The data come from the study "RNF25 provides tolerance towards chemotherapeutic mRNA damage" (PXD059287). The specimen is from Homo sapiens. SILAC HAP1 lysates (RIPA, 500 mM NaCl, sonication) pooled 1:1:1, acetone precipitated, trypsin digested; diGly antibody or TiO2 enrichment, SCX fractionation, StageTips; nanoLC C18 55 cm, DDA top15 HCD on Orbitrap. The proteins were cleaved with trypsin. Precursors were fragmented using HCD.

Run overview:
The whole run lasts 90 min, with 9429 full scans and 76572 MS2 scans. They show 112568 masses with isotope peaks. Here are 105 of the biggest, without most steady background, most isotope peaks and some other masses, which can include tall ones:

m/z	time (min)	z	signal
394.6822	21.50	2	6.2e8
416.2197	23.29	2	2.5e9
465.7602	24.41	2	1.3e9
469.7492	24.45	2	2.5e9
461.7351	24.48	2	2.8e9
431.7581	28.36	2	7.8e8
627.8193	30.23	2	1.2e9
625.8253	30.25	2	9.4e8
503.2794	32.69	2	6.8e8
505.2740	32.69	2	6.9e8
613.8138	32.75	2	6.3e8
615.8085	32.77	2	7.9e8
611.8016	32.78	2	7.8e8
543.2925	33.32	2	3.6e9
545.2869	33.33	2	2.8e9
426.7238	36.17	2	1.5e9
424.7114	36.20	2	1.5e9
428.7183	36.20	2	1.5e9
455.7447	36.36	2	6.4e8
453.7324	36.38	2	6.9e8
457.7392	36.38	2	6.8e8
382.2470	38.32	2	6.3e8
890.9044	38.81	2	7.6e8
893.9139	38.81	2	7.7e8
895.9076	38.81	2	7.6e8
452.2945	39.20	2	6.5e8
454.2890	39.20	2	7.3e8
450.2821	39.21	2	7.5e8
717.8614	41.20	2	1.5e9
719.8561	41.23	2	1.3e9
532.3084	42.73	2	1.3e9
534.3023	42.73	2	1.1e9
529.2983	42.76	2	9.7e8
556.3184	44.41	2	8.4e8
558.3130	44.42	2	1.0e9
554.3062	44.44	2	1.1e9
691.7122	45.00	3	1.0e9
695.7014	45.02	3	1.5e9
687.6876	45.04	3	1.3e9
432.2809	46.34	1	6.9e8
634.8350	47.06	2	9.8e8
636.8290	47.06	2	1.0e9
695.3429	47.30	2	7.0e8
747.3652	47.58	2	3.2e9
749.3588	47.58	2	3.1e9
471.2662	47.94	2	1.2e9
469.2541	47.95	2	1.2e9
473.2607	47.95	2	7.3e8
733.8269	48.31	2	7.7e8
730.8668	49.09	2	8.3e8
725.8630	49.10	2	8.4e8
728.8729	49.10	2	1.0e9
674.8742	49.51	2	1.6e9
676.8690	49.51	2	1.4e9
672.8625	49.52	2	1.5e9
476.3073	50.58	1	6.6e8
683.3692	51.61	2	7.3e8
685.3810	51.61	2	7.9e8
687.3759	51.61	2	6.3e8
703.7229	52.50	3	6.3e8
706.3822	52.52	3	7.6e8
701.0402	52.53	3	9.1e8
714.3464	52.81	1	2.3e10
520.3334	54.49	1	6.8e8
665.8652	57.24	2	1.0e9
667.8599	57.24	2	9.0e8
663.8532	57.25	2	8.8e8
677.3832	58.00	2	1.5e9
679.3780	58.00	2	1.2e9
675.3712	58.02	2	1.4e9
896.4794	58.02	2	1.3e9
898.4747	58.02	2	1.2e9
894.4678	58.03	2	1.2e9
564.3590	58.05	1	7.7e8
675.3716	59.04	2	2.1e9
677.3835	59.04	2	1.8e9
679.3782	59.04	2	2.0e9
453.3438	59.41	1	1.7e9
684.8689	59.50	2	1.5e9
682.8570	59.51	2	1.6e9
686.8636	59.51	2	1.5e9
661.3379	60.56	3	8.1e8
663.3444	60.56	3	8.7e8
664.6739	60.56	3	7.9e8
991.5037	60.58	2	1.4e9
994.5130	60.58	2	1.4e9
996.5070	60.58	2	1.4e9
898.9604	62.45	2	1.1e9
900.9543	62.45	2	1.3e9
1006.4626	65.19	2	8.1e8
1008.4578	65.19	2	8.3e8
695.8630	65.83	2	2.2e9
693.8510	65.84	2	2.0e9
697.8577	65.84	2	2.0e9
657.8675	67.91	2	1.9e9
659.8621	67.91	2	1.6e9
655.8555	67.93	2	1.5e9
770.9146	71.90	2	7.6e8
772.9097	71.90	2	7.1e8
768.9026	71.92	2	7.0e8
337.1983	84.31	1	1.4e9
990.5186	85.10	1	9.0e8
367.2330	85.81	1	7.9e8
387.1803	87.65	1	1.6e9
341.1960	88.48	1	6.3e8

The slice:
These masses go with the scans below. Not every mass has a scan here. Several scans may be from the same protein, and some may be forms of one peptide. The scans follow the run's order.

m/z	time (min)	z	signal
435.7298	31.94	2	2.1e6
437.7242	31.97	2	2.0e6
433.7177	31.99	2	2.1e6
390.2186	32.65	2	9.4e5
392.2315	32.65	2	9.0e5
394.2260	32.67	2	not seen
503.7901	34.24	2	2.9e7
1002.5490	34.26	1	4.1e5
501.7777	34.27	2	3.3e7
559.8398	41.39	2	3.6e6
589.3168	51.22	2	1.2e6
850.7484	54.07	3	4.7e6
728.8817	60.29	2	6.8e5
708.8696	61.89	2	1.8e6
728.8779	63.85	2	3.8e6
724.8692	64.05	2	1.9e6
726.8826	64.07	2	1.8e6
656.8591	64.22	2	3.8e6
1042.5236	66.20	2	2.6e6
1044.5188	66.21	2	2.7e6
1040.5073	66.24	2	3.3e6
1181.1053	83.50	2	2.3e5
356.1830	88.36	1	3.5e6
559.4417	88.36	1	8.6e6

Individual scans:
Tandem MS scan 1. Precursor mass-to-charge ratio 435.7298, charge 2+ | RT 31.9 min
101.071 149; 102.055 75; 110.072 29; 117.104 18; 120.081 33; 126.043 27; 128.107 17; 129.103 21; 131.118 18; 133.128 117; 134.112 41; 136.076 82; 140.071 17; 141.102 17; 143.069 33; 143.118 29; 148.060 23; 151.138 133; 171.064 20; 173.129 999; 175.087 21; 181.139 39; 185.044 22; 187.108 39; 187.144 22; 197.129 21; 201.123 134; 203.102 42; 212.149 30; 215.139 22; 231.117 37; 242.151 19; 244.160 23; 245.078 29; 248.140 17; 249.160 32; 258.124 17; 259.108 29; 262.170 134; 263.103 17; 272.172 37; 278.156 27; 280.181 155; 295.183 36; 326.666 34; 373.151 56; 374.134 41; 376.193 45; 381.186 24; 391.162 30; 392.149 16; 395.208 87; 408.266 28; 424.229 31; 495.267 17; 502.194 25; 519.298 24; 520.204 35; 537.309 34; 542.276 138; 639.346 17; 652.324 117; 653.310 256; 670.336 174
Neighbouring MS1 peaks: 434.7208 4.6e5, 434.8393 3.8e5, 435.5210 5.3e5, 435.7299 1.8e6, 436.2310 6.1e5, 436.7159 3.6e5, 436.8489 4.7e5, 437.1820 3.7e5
Interpreted peaks: {"101.07": "imm. Q", "102.06": "imm. E", "120.08": "imm. F", "133.13": "y1-H2O+", "134.11": "y1-NH3+", "151.14": "y1+", "173.13": "a2+", "201.12": "b2+", "242.15": "internal LQ", "245.08": "internal DE", "262.17": "y2-H2O+", "263.10": "internal FD", "280.18": "y2+", "326.67": "y5-H2O++", "391.16": "internal QFD", "395.21": "y3+", "520.20": "internal QFDE", "542.28": "y4+", "652.32": "y5-H2O+", "653.31": "y5-NH3+", "670.34": "y5+"}
What it could be:
#1 SLQFDEK[Label:2H(4)] (99%)
From: RPA-interacting protein (RPAIN, Q86UA6)

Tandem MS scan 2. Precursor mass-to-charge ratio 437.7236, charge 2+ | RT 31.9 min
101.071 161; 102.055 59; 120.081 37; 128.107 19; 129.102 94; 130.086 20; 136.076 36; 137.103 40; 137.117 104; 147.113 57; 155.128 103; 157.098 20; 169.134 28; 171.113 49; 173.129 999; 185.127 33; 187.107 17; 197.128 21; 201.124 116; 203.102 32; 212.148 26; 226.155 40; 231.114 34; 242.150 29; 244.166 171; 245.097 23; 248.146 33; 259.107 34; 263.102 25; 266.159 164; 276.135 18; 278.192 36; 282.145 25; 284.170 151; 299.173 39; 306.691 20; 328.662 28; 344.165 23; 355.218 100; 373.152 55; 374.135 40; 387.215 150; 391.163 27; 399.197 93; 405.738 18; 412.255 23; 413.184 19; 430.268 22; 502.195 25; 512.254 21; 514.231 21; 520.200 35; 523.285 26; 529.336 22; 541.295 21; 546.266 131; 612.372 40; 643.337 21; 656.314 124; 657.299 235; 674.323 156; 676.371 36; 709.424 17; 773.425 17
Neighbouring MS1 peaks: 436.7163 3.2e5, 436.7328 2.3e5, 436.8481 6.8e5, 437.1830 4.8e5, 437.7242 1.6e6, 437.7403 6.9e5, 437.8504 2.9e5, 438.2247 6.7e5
Compared with scan 1, this peptide measures about 3.99 Da heavier. Shared peaks include scan 1's b2+. Shifted by that mass: that scan's y1+ to 155.13, y2+ to 284.17, y3+ to 399.20, y4+ to 546.27, y5+ to 674.32.
Interpreted peaks: {"101.07": "imm. Q", "102.06": "imm. E", "120.08": "imm. F", "137.12": "y1-H2O+", "155.13": "y1+", "173.13": "a2+", "201.12": "b2+", "242.15": "internal LQ", "263.10": "internal FD", "266.16": "y2-H2O+", "276.14": "internal QF", "284.17": "y2+", "328.66": "y5-H2O++", "391.16": "internal QFD", "399.20": "y3+", "520.20": "internal QFDE", "546.27": "y4+", "656.31": "y5-H2O+", "657.30": "y5-NH3+", "674.32": "y5+"}
What it could be:
#1 SLQFDEK[Label:13C(6)15N(2)] (99%)
From: RPA-interacting protein (RPAIN, Q86UA6)

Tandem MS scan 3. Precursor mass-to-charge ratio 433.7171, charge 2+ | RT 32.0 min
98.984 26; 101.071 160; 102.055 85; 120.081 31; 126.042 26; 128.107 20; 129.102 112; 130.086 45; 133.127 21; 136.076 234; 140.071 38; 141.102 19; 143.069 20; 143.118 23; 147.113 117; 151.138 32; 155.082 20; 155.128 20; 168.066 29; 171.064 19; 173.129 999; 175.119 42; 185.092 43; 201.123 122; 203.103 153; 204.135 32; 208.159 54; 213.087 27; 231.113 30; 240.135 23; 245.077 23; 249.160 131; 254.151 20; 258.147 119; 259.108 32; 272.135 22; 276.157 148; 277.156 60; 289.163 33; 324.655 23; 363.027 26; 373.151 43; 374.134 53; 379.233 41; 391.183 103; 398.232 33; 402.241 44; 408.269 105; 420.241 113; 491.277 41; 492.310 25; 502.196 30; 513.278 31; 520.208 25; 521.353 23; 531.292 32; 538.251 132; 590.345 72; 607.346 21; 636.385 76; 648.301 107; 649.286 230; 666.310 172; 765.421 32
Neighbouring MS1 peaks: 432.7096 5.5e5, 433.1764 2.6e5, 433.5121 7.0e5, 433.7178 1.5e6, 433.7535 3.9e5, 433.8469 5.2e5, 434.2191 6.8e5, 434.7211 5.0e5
Compared with scan 1, the neutral mass is about 4.03 Da lighter. Recurring here: that scan's b2+. Moved by the same mass: that scan's y1+ to 147.11, y2+ to 276.16, y3+ to 391.18, y4+ to 538.25, y5+ to 666.31.
Interpreted peaks: {"101.07": "imm. Q", "102.06": "imm. E", "120.08": "imm. F", "129.10": "y1-H2O+", "130.09": "y1-NH3+", "147.11": "y1+", "173.13": "a2+", "201.12": "b2+", "245.08": "internal DE", "258.15": "y2-H2O+", "276.16": "y2+", "324.66": "y5-H2O++", "391.18": "y3+", "520.21": "internal QFDE", "538.25": "y4+", "648.30": "y5-H2O+", "649.29": "y5-NH3+", "666.31": "y5+"}
What it could be:
#1 SLQFDEK (99%)
From: RPA-interacting protein (RPAIN, Q86UA6)

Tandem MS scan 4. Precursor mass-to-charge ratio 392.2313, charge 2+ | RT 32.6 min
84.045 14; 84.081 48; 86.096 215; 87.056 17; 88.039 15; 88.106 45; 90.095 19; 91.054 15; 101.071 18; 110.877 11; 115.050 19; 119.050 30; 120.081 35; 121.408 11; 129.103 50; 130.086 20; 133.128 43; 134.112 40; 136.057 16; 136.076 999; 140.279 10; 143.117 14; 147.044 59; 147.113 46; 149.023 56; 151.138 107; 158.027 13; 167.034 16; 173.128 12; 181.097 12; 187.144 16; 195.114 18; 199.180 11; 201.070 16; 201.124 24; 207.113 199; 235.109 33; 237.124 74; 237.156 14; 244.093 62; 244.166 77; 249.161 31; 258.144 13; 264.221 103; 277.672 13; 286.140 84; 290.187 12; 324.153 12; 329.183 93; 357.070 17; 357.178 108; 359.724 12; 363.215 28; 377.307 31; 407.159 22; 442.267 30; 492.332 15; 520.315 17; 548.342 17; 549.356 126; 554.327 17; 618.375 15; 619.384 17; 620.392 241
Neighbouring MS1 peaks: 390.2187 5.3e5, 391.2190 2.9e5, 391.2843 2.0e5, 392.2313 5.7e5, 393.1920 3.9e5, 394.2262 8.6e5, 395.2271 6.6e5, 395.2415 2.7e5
Interpreted peaks: {"86.10": "imm. L/I", "88.04": "imm. D", "133.13": "y1-H2O+", "134.11": "y1-NH3+", "136.08": "imm. Y", "151.14": "y1+", "207.11": "a2+", "235.11": "b2+", "244.09": "internal AGD", "264.22": "y2+", "286.14": "internal GDI", "357.18": "internal AGDI", "377.31": "y3+", "407.16": "b4+", "492.33": "y4+", "549.36": "y5+", "620.39": "y6+"}
What it could be:
#1 YAGDIIK[Label:2H(4)] (99%)
From: Probable ATP-dependent RNA helicase DDX46 (DDX46, Q7L014)

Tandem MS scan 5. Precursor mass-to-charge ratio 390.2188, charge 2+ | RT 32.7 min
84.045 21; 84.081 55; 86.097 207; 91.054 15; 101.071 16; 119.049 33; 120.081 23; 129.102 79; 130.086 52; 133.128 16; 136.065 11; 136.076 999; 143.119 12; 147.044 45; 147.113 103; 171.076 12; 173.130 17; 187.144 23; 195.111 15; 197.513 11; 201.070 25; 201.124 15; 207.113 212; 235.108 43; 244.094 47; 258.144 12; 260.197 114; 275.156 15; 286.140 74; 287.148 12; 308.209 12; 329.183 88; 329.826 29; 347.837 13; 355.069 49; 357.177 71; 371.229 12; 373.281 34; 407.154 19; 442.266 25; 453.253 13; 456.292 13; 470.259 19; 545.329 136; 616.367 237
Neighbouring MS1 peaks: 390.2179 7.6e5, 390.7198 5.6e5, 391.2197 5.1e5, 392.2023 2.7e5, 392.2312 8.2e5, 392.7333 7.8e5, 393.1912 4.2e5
Compared with scan 4, the neutral mass is about 4.02 Da lighter. Recurring here: that scan's b2+ and b4+. Moved by the same mass: that scan's y1+ to 147.11, y2+ to 260.20, y3+ to 373.28, y5+ to 545.33, y6+ to 616.37.
Interpreted peaks: {"84.08": "imm. K-NH3", "86.10": "imm. L/I", "129.10": "y1-H2O+", "130.09": "y1-NH3+", "136.08": "imm. Y", "147.11": "y1+", "207.11": "a2+", "235.11": "b2+", "244.09": "internal AGD", "260.20": "y2+", "286.14": "internal GDI", "357.18": "internal AGDI", "373.28": "y3+", "407.15": "b4+", "545.33": "y5+", "616.37": "y6+"}
What it could be:
#1 YAGDIIK (95%)
From: Probable ATP-dependent RNA helicase DDX46 (DDX46, Q7L014)

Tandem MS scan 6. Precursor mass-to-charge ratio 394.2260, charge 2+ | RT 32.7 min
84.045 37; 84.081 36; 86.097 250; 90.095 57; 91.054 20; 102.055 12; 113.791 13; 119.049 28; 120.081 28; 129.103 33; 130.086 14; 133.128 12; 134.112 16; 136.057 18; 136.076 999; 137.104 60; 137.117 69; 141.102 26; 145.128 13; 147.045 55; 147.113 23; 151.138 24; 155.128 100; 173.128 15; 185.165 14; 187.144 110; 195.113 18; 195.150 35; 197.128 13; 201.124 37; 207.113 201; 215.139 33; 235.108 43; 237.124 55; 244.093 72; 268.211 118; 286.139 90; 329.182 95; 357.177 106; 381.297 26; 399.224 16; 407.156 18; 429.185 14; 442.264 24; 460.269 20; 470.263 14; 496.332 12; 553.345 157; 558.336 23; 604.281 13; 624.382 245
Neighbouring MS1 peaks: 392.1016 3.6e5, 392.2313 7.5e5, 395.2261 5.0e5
Against scan 5, this peptide measures about 8.01 Da heavier. Shared peaks include scan 5's b2+ and b4+. Shifted by that mass: scan 5's y1+ to 155.13, y2+ to 268.21, y3+ to 381.30, y5+ to 553.35, y6+ to 624.38.
Interpreted peaks: {"86.10": "imm. L/I", "136.08": "imm. Y", "137.12": "y1-H2O+", "155.13": "y1+", "207.11": "a2+", "235.11": "b2+", "244.09": "internal AGD", "268.21": "y2+", "286.14": "internal GDI", "357.18": "internal AGDI", "381.30": "y3+", "399.22": "internal GDII", "407.16": "b4+", "553.35": "y5+", "624.38": "y6+"}
What it could be:
#1 YAGDIIK[Label:13C(6)15N(2)] (99%)
From: Probable ATP-dependent RNA helicase DDX46 (DDX46, Q7L014)

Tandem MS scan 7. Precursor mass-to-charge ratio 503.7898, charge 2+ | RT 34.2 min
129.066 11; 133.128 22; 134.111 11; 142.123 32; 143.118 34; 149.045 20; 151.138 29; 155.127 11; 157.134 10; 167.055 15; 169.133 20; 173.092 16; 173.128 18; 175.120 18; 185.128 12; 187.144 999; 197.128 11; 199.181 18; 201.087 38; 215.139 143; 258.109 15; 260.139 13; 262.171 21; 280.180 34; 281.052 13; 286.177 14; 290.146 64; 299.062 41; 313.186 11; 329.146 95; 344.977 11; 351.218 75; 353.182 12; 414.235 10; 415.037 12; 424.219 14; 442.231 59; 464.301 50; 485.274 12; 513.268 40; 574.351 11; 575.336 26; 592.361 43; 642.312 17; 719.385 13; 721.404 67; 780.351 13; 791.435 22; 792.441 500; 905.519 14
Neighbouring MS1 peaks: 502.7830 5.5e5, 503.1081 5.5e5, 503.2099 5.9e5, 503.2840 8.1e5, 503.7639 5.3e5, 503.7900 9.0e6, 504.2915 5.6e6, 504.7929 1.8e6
Interpreted peaks: {"133.13": "y1-H2O+", "134.11": "y1-NH3+", "151.14": "y1+", "157.13": "internal IA-CO", "173.09": "internal AE-CO", "185.13": "internal IA", "187.14": "a2+", "197.13": "b2-H2O+", "201.09": "internal AE", "215.14": "b2+", "258.11": "internal EQ", "262.17": "y2-H2O+", "280.18": "y2+", "286.18": "b3+", "313.19": "internal QLA", "329.15": "internal AEQ", "351.22": "y3+", "442.23": "internal IAEQ", "464.30": "y4+", "574.35": "y5-H2O+", "575.34": "y5-NH3+", "592.36": "y5+", "721.40": "y6+", "792.44": "y7+", "905.52": "y8+"}
What it could be:
#1 TIAEQLAEK[Label:2H(4)] (99%)
From: Probable ATP-dependent RNA helicase DDX46 (DDX46, Q7L014)

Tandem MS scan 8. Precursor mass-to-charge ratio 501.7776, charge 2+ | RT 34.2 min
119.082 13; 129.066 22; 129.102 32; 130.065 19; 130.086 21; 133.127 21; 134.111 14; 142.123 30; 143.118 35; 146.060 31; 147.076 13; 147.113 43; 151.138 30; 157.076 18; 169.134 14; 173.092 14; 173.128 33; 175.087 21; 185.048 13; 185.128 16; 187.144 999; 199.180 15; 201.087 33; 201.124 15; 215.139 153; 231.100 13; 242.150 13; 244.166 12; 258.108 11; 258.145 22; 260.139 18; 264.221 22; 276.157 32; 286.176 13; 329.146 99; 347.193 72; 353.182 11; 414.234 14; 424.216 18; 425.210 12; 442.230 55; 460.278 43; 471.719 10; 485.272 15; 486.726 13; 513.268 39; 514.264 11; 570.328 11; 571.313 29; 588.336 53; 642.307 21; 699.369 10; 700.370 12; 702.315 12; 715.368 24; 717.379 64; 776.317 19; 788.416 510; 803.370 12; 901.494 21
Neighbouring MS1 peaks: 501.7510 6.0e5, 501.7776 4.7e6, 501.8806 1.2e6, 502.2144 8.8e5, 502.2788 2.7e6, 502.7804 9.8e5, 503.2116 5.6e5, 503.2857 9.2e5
Relative to scan 7, this peptide measures about 4.02 Da lighter. Recurring here: scan 7's b2+ and b3+. Shifted by that mass: scan 7's y1+ to 147.11, y2+ to 276.16, y3+ to 347.19, y4+ to 460.28, y5+ to 588.34.
Interpreted peaks: {"129.10": "y1-H2O+", "130.09": "y1-NH3+", "147.11": "y1+", "173.09": "internal AE-CO", "185.13": "internal IA", "187.14": "a2+", "201.09": "internal AE", "215.14": "b2+", "242.15": "internal QL", "258.11": "internal EQ", "258.15": "y2-H2O+", "276.16": "y2+", "286.18": "b3+", "329.15": "internal AEQ", "347.19": "y3+", "442.23": "internal IAEQ", "460.28": "y4+", "570.33": "y5-H2O+", "571.31": "y5-NH3+", "588.34": "y5+", "699.37": "y6-H2O+", "717.38": "y6+", "788.42": "y7+", "901.49": "y8+"}
What it could be:
#1 TIAEQLAEK (99%)
From: Probable ATP-dependent RNA helicase DDX46 (DDX46, Q7L014)

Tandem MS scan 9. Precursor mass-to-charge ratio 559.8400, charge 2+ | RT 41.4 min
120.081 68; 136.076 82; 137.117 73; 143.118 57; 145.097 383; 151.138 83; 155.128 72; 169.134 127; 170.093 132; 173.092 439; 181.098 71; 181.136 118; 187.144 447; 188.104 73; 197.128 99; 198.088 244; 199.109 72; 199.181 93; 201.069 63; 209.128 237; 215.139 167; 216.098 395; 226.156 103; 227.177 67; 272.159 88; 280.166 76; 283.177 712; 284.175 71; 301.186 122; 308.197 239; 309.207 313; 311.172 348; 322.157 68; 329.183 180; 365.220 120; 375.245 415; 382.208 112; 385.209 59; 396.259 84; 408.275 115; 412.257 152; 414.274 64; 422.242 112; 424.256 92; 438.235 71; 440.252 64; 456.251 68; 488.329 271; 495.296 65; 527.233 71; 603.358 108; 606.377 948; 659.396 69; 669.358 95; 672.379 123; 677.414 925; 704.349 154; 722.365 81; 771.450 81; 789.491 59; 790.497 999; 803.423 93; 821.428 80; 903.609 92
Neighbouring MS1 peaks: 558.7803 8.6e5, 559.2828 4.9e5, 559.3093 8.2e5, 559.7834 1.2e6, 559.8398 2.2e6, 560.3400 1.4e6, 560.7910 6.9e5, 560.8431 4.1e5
Interpreted peaks: {"151.14": "y1+", "181.10": "internal PT-H2O", "187.14": "internal TI-CO", "188.10": "a3+", "197.13": "internal TI-H2O", "198.09": "b3-H2O+", "199.11": "internal PT", "199.18": "internal IL-CO", "215.14": "internal TI", "216.10": "b3+", "227.18": "internal IL", "272.16": "internal GTI", "301.19": "a4+", "309.21": "y3+", "311.17": "b4-H2O+", "329.18": "b4+", "385.21": "internal PTVS", "408.28": "y4+", "424.26": "b5-H2O+", "495.30": "b6-H2O+", "606.38": "y6+", "659.40": "y7-H2O+", "677.41": "y7+", "790.50": "y8+"}
What it could be:
#1 GGTILAPTVSAK[Label:2H(4)] (99%)
From: Probable ATP-dependent RNA helicase DDX46 (DDX46, Q7L014)

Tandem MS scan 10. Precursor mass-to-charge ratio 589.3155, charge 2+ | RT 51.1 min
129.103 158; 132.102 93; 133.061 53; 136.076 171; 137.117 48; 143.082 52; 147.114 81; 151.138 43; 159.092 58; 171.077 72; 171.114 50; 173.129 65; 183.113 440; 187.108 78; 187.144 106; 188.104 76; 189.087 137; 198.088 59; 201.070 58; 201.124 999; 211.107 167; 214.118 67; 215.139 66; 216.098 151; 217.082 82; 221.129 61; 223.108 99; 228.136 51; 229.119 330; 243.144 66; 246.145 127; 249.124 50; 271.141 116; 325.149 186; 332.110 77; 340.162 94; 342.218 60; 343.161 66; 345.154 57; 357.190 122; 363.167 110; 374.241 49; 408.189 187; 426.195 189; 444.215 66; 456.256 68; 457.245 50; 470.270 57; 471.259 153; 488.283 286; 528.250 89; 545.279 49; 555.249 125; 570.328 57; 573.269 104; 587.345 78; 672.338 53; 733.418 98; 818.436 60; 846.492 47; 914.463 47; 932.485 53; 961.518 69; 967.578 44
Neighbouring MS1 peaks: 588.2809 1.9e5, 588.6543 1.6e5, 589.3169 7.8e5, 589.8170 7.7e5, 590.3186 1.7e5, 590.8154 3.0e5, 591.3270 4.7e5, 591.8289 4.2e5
Interpreted peaks: {"132.10": "y1+", "188.10": "internal NT-CO", "198.09": "internal NT-H2O", "201.12": "a2+", "211.11": "b2-H2O+", "214.12": "internal VN", "216.10": "internal NT", "221.13": "internal TF-CO", "228.14": "y2-H2O+", "229.12": "b2+", "246.15": "y2+", "249.12": "internal TF", "325.15": "b3-H2O+", "343.16": "b3+", "345.15": "internal NTF-H2O", "357.19": "internal K[GG]N", "363.17": "internal NTF", "426.20": "b4-H2O+", "456.26": "internal VK[GG]N", "470.27": "y3-H2O+", "471.26": "y3-NH3+", "488.28": "y3+", "570.33": "y4-NH3+", "573.27": "b5-H2O+", "672.34": "b6-H2O+", "818.44": "y6-NH3+", "932.49": "b7+"}
What it could be:
#1 EVNTFVK[GG]NL (99%)
From: Deoxyguanosine kinase, mitochondrial (DGUOK, Q16854)

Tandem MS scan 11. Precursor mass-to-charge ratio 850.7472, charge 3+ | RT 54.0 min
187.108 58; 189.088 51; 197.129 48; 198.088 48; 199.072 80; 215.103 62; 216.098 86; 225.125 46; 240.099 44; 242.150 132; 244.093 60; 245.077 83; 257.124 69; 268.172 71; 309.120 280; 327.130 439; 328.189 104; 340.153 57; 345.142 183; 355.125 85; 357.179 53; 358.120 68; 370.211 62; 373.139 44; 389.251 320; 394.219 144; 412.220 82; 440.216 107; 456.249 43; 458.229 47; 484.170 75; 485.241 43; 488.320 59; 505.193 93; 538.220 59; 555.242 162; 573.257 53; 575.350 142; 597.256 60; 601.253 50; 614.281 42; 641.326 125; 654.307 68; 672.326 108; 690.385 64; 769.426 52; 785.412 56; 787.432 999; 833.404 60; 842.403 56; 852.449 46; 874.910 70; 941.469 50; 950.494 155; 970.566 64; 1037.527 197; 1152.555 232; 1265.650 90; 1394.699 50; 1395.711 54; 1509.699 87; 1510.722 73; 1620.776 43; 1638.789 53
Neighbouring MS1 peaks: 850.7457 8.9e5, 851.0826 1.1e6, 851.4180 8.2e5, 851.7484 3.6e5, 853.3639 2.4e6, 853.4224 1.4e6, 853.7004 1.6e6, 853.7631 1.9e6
Interpreted peaks: {"187.11": "internal SV", "189.09": "a2+", "198.09": "internal SQ-H2O", "199.07": "b2-H2O+", "215.10": "internal DV", "216.10": "internal SQ", "242.15": "internal QI", "244.09": "internal QD", "245.08": "internal DE", "257.12": "internal QQ", "327.13": "b3-H2O+", "328.19": "internal IDV", "345.14": "b3+", "355.13": "internal QDE-H2O", "357.18": "internal QID", "370.21": "internal LQQ", "373.14": "internal QDE", "389.25": "y2+", "394.22": "y6++", "440.22": "b4-H2O+", "456.25": "internal QIDV", "458.23": "b4+", "488.32": "y3+", "555.24": "b5-H2O+", "573.26": "b5+", "575.35": "y4+", "641.33": "internal PDSVK[GG]", "654.31": "b6-H2O+", "672.33": "b6+", "690.39": "y5+", "769.43": "y6-H2O+", "785.41": "b7+", "787.43": "y6+", "874.91": "y14-NH3++", "950.49": "y7+", "1037.53": "y8+", "1152.56": "y9+", "1265.65": "y10+", "1394.70": "y11+", "1395.71": "y11+ isotope", "1509.70": "y12+"}
What it could be:
#1 ESQIDVLQQDELDSYPDSVK[GG]K (98%)
From: Nectin-3 (NECTIN3, Q9NQS3)

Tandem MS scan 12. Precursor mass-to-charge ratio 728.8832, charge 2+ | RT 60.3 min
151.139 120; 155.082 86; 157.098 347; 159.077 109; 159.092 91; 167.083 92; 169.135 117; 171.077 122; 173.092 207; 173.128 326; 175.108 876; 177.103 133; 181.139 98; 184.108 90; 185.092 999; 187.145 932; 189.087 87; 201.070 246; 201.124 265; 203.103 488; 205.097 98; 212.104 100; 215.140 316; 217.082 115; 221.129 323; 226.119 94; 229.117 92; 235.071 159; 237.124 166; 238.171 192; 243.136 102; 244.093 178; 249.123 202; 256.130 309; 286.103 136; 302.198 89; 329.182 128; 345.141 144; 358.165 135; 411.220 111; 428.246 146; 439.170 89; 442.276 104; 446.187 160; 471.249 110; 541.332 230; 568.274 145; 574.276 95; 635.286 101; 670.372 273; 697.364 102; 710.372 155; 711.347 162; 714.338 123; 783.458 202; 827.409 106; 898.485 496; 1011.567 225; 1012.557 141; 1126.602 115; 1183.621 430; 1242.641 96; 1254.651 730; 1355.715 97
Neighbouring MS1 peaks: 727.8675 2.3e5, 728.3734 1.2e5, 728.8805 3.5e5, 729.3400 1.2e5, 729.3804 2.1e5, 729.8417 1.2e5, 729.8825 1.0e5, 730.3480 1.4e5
Interpreted peaks: {"155.08": "internal TA-H2O", "159.09": "imm. W", "173.09": "internal TA", "175.11": "a2+", "185.09": "b2-H2O+", "203.10": "b2+", "215.14": "internal IE-CO", "243.14": "internal IE", "256.13": "b3-H2O+", "345.14": "internal TAGD", "358.17": "internal DIE", "411.22": "y3-NH3+", "428.25": "y3+", "446.19": "b5+", "471.25": "internal IDIE", "541.33": "y4+", "670.37": "y5+", "783.46": "y6+", "898.49": "y7+", "1011.57": "y8+", "1126.60": "y9+", "1183.62": "y10+", "1254.65": "y11+", "1355.72": "y12+"}
What it could be:
#1 TTAGDIDIELWSK[Label:13C(6)15N(2)] (90%)
From: Spliceosome-associated protein CWC27 homolog (CWC27, Q6UX04)

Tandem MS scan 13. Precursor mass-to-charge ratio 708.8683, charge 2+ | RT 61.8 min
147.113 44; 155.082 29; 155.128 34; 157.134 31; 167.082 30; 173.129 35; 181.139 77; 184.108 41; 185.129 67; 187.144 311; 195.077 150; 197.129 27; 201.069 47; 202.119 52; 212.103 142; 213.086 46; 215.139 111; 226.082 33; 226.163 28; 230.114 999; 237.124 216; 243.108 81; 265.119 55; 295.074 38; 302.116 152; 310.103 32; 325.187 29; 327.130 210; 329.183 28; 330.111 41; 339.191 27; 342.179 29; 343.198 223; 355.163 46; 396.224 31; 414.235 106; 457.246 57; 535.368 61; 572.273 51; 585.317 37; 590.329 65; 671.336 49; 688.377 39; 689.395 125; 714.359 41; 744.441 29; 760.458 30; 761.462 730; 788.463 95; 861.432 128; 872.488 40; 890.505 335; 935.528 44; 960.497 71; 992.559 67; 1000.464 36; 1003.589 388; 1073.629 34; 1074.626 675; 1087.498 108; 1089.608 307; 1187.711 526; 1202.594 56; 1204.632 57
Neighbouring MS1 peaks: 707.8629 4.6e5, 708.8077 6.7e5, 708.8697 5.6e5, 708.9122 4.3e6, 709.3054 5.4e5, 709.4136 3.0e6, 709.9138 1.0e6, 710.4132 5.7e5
Interpreted peaks: {"155.13": "y1+", "187.14": "a2+", "197.13": "b2-H2O+", "215.14": "b2+", "226.16": "y2+", "329.18": "b3+", "457.25": "b4+", "585.32": "y5+", "714.36": "y6+", "861.43": "y7+", "960.50": "y8+", "1202.59": "y10+"}
What it could be:
#1 TINQVFEMDIAK[Label:13C(6)15N(2)] (90%)
From: TBC1 domain family member 1 (TBC1D1, Q86TI0)

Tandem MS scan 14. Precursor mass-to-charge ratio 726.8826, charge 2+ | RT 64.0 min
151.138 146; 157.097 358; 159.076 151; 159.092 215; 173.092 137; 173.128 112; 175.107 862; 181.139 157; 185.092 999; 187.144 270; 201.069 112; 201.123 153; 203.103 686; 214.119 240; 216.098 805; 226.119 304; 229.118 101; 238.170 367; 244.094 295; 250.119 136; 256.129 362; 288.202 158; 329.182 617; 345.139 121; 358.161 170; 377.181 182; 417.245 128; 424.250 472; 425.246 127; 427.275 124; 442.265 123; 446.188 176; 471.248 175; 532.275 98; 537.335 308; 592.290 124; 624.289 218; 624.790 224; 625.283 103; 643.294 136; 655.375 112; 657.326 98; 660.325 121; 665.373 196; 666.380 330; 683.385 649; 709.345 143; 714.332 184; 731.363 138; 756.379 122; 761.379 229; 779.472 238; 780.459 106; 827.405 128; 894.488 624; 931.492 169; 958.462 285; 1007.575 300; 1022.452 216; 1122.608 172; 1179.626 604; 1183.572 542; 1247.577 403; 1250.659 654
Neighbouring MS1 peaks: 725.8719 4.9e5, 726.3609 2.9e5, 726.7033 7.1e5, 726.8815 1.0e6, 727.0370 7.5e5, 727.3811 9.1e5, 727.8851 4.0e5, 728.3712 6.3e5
Relative to scan 12, the neutral mass is about 4.00 Da lighter. The peaks in common include that scan's b2+ and b5+. Moved by the same mass: scan 12's y3+ to 424.25, y4+ to 537.34, y5+ to 666.38, y6+ to 779.47, y7+ to 894.49.
Interpreted peaks: {"151.14": "y1+", "159.09": "imm. W", "173.09": "internal TA", "175.11": "a2+", "185.09": "b2-H2O+", "201.12": "internal DI-CO", "203.10": "b2+", "229.12": "internal DI", "238.17": "y2+", "244.09": "internal AGD", "256.13": "b3-H2O+", "345.14": "internal TAGD", "358.16": "internal DIE", "424.25": "y3+", "446.19": "b5+", "471.25": "internal IDIE", "537.34": "y4+", "666.38": "y5+", "779.47": "y6+", "894.49": "y7+", "1007.58": "y8+", "1122.61": "y9+", "1179.63": "y10+", "1250.66": "y11+"}
What it could be:
#1 TTAGDIDIELWSK[Label:2H(4)] (99%)
From: Spliceosome-associated protein CWC27 homolog (CWC27, Q6UX04)

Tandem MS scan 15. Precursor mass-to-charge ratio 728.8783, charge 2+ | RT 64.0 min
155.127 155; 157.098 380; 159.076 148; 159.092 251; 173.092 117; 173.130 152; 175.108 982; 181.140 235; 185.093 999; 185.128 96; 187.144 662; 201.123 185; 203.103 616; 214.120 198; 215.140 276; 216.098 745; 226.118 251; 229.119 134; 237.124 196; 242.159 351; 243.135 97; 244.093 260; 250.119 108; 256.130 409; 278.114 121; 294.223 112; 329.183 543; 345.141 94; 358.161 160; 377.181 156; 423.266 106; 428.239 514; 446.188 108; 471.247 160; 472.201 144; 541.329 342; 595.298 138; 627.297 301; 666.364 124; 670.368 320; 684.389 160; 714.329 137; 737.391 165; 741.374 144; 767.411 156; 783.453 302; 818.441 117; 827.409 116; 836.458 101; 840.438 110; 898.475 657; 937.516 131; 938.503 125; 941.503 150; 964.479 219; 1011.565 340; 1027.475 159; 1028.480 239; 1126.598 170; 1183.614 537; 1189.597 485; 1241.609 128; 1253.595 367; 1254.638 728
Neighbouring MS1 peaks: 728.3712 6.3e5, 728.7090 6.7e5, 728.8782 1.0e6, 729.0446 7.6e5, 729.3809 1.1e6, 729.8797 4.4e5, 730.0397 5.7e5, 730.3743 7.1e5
Same precursor as scan 12, but 4 min later. The peaks in common include that scan's y4+, y5+, y6+, y7+, y8+, y9+, y10+ and y11+.
Interpreted peaks: {"155.13": "y1+", "159.09": "imm. W", "173.09": "internal TA", "175.11": "a2+", "185.09": "b2-H2O+", "201.12": "internal DI-CO", "203.10": "b2+", "215.14": "internal IE-CO", "229.12": "internal DI", "242.16": "y2+", "243.14": "internal IE", "244.09": "internal AGD", "256.13": "b3-H2O+", "345.14": "internal TAGD", "358.16": "internal DIE", "428.24": "y3+", "446.19": "b5+", "471.25": "internal IDIE", "541.33": "y4+", "670.37": "y5+", "783.45": "y6+", "898.48": "y7+", "1011.57": "y8+", "1126.60": "y9+", "1183.61": "y10+", "1254.64": "y11+"}
What it could be:
#1 TTAGDIDIELWSK[Label:13C(6)15N(2)] (99%)
From: Spliceosome-associated protein CWC27 homolog (CWC27, Q6UX04)

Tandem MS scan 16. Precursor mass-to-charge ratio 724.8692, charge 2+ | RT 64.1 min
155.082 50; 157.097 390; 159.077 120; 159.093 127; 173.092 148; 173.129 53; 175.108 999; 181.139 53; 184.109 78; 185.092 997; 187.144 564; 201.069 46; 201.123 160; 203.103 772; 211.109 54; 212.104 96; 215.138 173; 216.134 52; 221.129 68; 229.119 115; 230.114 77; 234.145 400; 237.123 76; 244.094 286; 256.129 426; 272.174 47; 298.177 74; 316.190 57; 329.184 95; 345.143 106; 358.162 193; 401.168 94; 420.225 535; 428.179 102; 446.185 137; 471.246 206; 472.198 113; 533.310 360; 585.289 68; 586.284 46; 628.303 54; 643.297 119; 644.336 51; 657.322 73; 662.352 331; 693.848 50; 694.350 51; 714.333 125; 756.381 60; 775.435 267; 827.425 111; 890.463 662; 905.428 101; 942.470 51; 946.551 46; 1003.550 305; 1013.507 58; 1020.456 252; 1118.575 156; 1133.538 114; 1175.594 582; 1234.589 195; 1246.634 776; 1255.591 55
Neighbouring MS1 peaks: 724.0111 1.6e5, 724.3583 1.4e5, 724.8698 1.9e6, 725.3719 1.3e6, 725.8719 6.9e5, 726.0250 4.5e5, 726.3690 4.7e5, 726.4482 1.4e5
Against scan 14, the neutral mass is about 4.03 Da lighter. Recurring here: scan 14's b2+ and b5+. Moved by the same mass: that scan's y2+ to 234.15, y3+ to 420.23, y4+ to 533.31, y5+ to 662.35, y6+ to 775.44.
Interpreted peaks: {"155.08": "internal TA-H2O", "159.09": "imm. W", "173.09": "internal TA", "175.11": "a2+", "185.09": "b2-H2O+", "201.12": "internal DI-CO", "203.10": "b2+", "212.10": "internal TAG-H2O", "216.13": "y2-H2O+", "229.12": "internal DI", "230.11": "internal TAG", "234.15": "y2+", "244.09": "internal AGD", "256.13": "b3-H2O+", "345.14": "internal TAGD", "358.16": "internal DIE", "401.17": "internal GDID", "420.23": "y3+", "428.18": "b5-H2O+", "446.19": "b5+", "471.25": "internal IDIE", "533.31": "y4+", "644.34": "y5-H2O+", "662.35": "y5+", "775.44": "y6+", "890.46": "y7+", "1003.55": "y8+", "1118.58": "y9+", "1175.59": "y10+", "1246.63": "y11+"}
What it could be:
#1 TTAGDIDIELWSK (99%)
From: Spliceosome-associated protein CWC27 homolog (CWC27, Q6UX04)

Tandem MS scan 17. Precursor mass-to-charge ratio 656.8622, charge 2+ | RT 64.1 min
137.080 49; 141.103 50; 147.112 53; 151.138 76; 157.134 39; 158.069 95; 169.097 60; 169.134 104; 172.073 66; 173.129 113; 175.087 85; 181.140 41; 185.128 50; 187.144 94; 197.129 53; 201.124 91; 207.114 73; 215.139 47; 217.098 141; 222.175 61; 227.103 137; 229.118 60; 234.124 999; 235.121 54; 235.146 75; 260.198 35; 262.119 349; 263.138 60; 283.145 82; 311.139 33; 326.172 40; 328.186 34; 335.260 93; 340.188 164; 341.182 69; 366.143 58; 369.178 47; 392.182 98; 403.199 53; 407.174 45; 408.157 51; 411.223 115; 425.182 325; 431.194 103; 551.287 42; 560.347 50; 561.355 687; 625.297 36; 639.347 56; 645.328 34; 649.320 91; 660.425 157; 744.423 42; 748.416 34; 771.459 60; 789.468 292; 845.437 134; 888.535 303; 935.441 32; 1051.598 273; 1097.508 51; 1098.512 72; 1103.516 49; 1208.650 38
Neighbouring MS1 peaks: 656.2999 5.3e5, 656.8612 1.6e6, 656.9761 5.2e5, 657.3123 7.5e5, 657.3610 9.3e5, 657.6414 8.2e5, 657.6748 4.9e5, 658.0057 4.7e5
Interpreted peaks: {"151.14": "y1+", "157.13": "internal LA-CO", "169.13": "internal VP-CO", "185.13": "internal LA", "197.13": "internal VP", "201.12": "internal VE-CO", "222.18": "y2+", "227.10": "internal PE", "229.12": "internal VE", "234.12": "a2+", "235.15": "internal YV-CO", "262.12": "b2+", "263.14": "internal YV", "283.15": "internal FY-CO", "311.14": "internal FY", "326.17": "internal EVP", "328.19": "internal VEV", "335.26": "y3+", "340.19": "internal PEL", "392.18": "internal YVE", "407.17": "b3-H2O+", "408.16": "b3-NH3+", "411.22": "internal PELA", "425.18": "b3+", "561.36": "y5+", "660.43": "y6+", "771.46": "y7-H2O+", "789.47": "y7+", "888.54": "y8+", "1051.60": "y9+"}
What it could be:
#1 NFYVEVPELAK[Label:2H(4)] (99%)
From: Probable ATP-dependent RNA helicase DDX46 (DDX46, Q7L014)

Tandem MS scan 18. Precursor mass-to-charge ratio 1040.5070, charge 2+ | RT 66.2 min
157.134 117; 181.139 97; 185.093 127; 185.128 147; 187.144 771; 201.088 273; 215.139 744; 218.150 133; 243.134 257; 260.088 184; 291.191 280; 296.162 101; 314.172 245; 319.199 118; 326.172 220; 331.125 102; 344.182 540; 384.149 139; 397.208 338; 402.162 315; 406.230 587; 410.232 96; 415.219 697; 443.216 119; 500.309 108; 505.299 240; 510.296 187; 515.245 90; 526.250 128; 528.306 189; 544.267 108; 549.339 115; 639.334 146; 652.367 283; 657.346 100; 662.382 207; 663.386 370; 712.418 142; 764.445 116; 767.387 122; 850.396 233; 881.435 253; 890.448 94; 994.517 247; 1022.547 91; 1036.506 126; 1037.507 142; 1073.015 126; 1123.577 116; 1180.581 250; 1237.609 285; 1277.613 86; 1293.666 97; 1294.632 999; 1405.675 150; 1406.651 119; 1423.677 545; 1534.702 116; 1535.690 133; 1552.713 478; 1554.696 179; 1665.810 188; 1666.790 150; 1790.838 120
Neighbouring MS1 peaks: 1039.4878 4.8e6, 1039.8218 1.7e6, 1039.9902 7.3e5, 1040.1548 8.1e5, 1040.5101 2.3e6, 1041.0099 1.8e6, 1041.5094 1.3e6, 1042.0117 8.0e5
Interpreted peaks: {"157.13": "internal AL-CO", "185.13": "internal AL", "187.14": "a2+", "201.09": "internal EA", "215.14": "b2+", "218.15": "y2+", "243.13": "internal LE", "296.16": "internal LEA-H2O", "314.17": "internal LEA", "319.20": "y3+", "326.17": "b3-H2O+", "344.18": "b3+", "397.21": "b4-H2O+", "406.23": "y4+", "415.22": "b4+", "443.22": "internal EALE", "500.31": "a5+", "505.30": "y5+", "510.30": "b5-H2O+", "528.31": "b5+", "639.33": "b6-H2O+", "652.37": "y6+", "657.35": "b6+", "767.39": "y7+", "881.44": "y8+", "994.52": "y9+", "1123.58": "y10+", "1180.58": "y11+", "1237.61": "y12+", "1277.61": "y13-NH3+", "1294.63": "y13+", "1405.68": "y14-H2O+", "1406.65": "y14-NH3+", "1423.68": "y14+", "1534.70": "y15-H2O+", "1535.69": "y15-NH3+", "1552.71": "y15+", "1665.81": "y16+"}
What it could be:
#1 TLEALEEGGGELNDFVSTAK (99%)
From: Protein strawberry notch homolog 1 (SBNO1, A3KN83)

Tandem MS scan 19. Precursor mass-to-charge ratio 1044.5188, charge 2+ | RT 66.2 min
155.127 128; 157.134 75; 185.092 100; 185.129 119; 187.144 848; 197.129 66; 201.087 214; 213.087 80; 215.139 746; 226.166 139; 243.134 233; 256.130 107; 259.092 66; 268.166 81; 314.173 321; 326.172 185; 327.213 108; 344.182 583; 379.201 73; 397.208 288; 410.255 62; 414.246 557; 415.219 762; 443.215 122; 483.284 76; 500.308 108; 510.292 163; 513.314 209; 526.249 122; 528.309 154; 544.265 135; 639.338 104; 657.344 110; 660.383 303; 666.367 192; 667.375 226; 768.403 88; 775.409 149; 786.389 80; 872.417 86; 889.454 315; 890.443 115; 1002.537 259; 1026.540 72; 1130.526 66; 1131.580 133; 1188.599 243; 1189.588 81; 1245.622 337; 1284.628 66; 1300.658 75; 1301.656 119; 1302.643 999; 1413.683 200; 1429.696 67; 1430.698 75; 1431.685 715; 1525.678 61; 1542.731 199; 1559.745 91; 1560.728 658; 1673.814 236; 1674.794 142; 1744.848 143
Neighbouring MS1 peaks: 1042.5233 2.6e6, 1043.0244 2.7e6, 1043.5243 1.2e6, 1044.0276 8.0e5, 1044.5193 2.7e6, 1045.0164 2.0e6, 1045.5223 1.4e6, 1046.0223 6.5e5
Against scan 18, the neutral mass is about 8.02 Da heavier. Shared peaks include that scan's b2+, b3+, b4+, b5+ and b6+. Shifted by that mass: scan 18's y4+ to 414.25, y5+ to 513.31, y6+ to 660.38, y7+ to 775.41, y8+ to 889.45.
Interpreted peaks: {"155.13": "y1+", "157.13": "internal AL-CO", "185.13": "internal AL", "187.14": "a2+", "197.13": "b2-H2O+", "201.09": "internal EA", "215.14": "b2+", "226.17": "y2+", "243.13": "internal LE", "259.09": "internal EE", "314.17": "internal LEA", "326.17": "b3-H2O+", "327.21": "y3+", "344.18": "b3+", "397.21": "b4-H2O+", "414.25": "y4+", "415.22": "b4+", "443.22": "internal EALE", "500.31": "a5+", "510.29": "b5-H2O+", "513.31": "y5+", "528.31": "b5+", "639.34": "b6-H2O+", "657.34": "b6+", "660.38": "y6+", "775.41": "y7+", "786.39": "b7+", "889.45": "y8+", "1002.54": "y9+", "1131.58": "y10+", "1188.60": "y11+", "1245.62": "y12+", "1284.63": "y13-H2O+", "1302.64": "y13+", "1413.68": "y14-H2O+", "1431.69": "y14+", "1542.73": "y15-H2O+", "1560.73": "y15+", "1673.81": "y16+", "1674.79": "b16+", "1744.85": "y17+"}
What it could be:
#1 TLEALEEGGGELNDFVSTAK[Label:13C(6)15N(2)] (99%)
From: Protein strawberry notch homolog 1 (SBNO1, A3KN83)

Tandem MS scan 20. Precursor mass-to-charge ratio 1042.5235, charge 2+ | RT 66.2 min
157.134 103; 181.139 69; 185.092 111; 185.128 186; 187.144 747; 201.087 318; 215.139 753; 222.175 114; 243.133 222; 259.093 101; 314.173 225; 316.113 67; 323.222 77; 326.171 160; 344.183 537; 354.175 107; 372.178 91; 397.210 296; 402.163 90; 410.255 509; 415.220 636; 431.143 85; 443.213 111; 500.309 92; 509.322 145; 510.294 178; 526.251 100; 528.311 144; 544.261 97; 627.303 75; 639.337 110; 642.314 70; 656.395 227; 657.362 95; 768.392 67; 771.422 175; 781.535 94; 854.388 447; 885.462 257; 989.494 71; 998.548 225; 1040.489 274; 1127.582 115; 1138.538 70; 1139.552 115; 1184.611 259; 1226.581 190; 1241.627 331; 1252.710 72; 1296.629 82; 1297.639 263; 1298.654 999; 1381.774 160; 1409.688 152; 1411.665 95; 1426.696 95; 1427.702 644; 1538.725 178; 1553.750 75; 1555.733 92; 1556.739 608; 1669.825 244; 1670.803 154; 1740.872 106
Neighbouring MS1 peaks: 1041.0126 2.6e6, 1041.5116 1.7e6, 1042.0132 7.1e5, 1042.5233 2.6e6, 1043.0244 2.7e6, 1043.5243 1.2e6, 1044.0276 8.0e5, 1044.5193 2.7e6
Against scan 18, the neutral mass is about 4.03 Da heavier. Shared peaks include that scan's b2+, b3+ and b4+. Shifted by that mass: that scan's y4+ to 410.26, y5+ to 509.32, y6+ to 656.40, y7+ to 771.42, y8+ to 885.46.
Interpreted peaks: {"157.13": "internal AL-CO", "185.13": "internal AL", "187.14": "a2+", "201.09": "internal EA", "215.14": "b2+", "222.18": "y2+", "243.13": "internal LE", "259.09": "internal EE", "314.17": "internal LEA", "316.11": "internal EEG", "323.22": "y3+", "326.17": "b3-H2O+", "344.18": "b3+", "372.18": "internal LEE", "397.21": "b4-H2O+", "410.26": "y4+", "415.22": "b4+", "443.21": "internal EALE", "509.32": "y5+", "510.29": "b5-H2O+", "639.34": "b6-H2O+", "656.40": "y6+", "771.42": "y7+", "885.46": "y8+", "998.55": "y9+", "1127.58": "y10+", "1184.61": "y11+", "1241.63": "y12+", "1298.65": "y13+", "1409.69": "y14-H2O+", "1427.70": "y14+", "1538.73": "y15-H2O+", "1556.74": "y15+", "1669.83": "y16+", "1740.87": "y17+"}
What it could be:
#1 TLEALEEGGGELNDFVSTAK[Label:2H(4)] (99%)
From: Protein strawberry notch homolog 1 (SBNO1, A3KN83)

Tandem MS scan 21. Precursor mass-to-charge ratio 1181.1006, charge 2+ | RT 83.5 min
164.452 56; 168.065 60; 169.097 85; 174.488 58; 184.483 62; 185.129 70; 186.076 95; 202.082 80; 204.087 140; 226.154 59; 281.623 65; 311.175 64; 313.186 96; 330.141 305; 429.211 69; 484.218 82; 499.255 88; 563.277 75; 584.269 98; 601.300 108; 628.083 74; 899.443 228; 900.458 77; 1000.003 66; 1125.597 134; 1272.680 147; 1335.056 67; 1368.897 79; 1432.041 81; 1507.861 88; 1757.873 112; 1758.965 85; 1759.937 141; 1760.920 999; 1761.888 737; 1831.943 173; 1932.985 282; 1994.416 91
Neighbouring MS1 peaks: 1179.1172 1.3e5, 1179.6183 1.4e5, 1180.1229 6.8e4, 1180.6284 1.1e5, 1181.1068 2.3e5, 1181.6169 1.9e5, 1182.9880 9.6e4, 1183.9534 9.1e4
Interpreted peaks: {"169.10": "internal AP", "185.13": "y1+", "202.08": "b2+", "313.19": "y2+", "330.14": "b3+", "429.21": "b4+", "499.26": "y4+", "584.27": "b6-NH3+", "601.30": "b6+", "899.44": "y8+", "1125.60": "y10+", "1272.68": "y11+", "1760.92": "y15+", "1831.94": "y16+", "1932.99": "y17+"}
What it could be:
#1 SNQVTAPEYVFLISELAGEQR[Label:13C(6)15N(4)] (99%)
From: Protein strawberry notch homolog 1 (SBNO1, A3KN83)

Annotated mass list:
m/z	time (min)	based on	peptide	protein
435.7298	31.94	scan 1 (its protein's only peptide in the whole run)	SLQFDEK[Label:2H(4)]	RPAIN (rests on one peptide)
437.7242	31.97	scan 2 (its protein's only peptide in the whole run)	SLQFDEK[Label:13C(6)15N(2)]	RPAIN (rests on one peptide)
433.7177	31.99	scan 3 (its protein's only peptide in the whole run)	SLQFDEK	RPAIN (rests on one peptide)
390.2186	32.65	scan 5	YAGDIIK	DDX46
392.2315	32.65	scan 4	YAGDIIK[Label:2H(4)]	DDX46
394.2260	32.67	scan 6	YAGDIIK[Label:13C(6)15N(2)]	DDX46
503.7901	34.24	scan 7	TIAEQLAEK[Label:2H(4)]	DDX46
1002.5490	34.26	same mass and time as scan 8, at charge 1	TIAEQLAEK	DDX46
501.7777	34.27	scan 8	TIAEQLAEK	DDX46
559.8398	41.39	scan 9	GGTILAPTVSAK[Label:2H(4)]	DDX46
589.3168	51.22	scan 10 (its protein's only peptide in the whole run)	EVNTFVK[GG]NL	DGUOK (rests on one peptide)
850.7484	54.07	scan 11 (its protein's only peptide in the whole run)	ESQIDVLQQDELDSYPDSVK[GG]K	NECTIN3 (rests on one peptide)
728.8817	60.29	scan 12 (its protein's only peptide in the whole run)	TTAGDIDIELWSK[Label:13C(6)15N(2)]	CWC27 (rests on one peptide)
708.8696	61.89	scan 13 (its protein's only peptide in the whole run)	TINQVFEMDIAK[Label:13C(6)15N(2)]	TBC1D1 (rests on one peptide)
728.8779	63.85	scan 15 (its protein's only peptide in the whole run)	TTAGDIDIELWSK[Label:13C(6)15N(2)]	CWC27 (rests on one peptide)
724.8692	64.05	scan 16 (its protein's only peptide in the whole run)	TTAGDIDIELWSK	CWC27 (rests on one peptide)
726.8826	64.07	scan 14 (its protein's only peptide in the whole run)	TTAGDIDIELWSK[Label:2H(4)]	CWC27 (rests on one peptide)
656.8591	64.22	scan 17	NFYVEVPELAK[Label:2H(4)]	DDX46
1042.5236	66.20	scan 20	TLEALEEGGGELNDFVSTAK[Label:2H(4)]	SBNO1
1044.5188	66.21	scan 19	TLEALEEGGGELNDFVSTAK[Label:13C(6)15N(2)]	SBNO1
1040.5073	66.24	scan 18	TLEALEEGGGELNDFVSTAK	SBNO1
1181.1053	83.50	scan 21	SNQVTAPEYVFLISELAGEQR[Label:13C(6)15N(4)]	SBNO1
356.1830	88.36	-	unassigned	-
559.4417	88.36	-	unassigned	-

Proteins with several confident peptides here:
- Scans 4, 5, 6, 7, 8, 9 and 17: 4 peptides of Probable ATP-dependent RNA helicase DDX46 (DDX46, Q7L014). These scans cover residues 334-344, 730-736 and 883-903 of its 1031 residues.
- Scans 18, 19, 20 and 21: 2 peptides of Protein strawberry notch homolog 1 (SBNO1, A3KN83). These scans cover residues 639-658 and 984-1004 of its 1393 residues.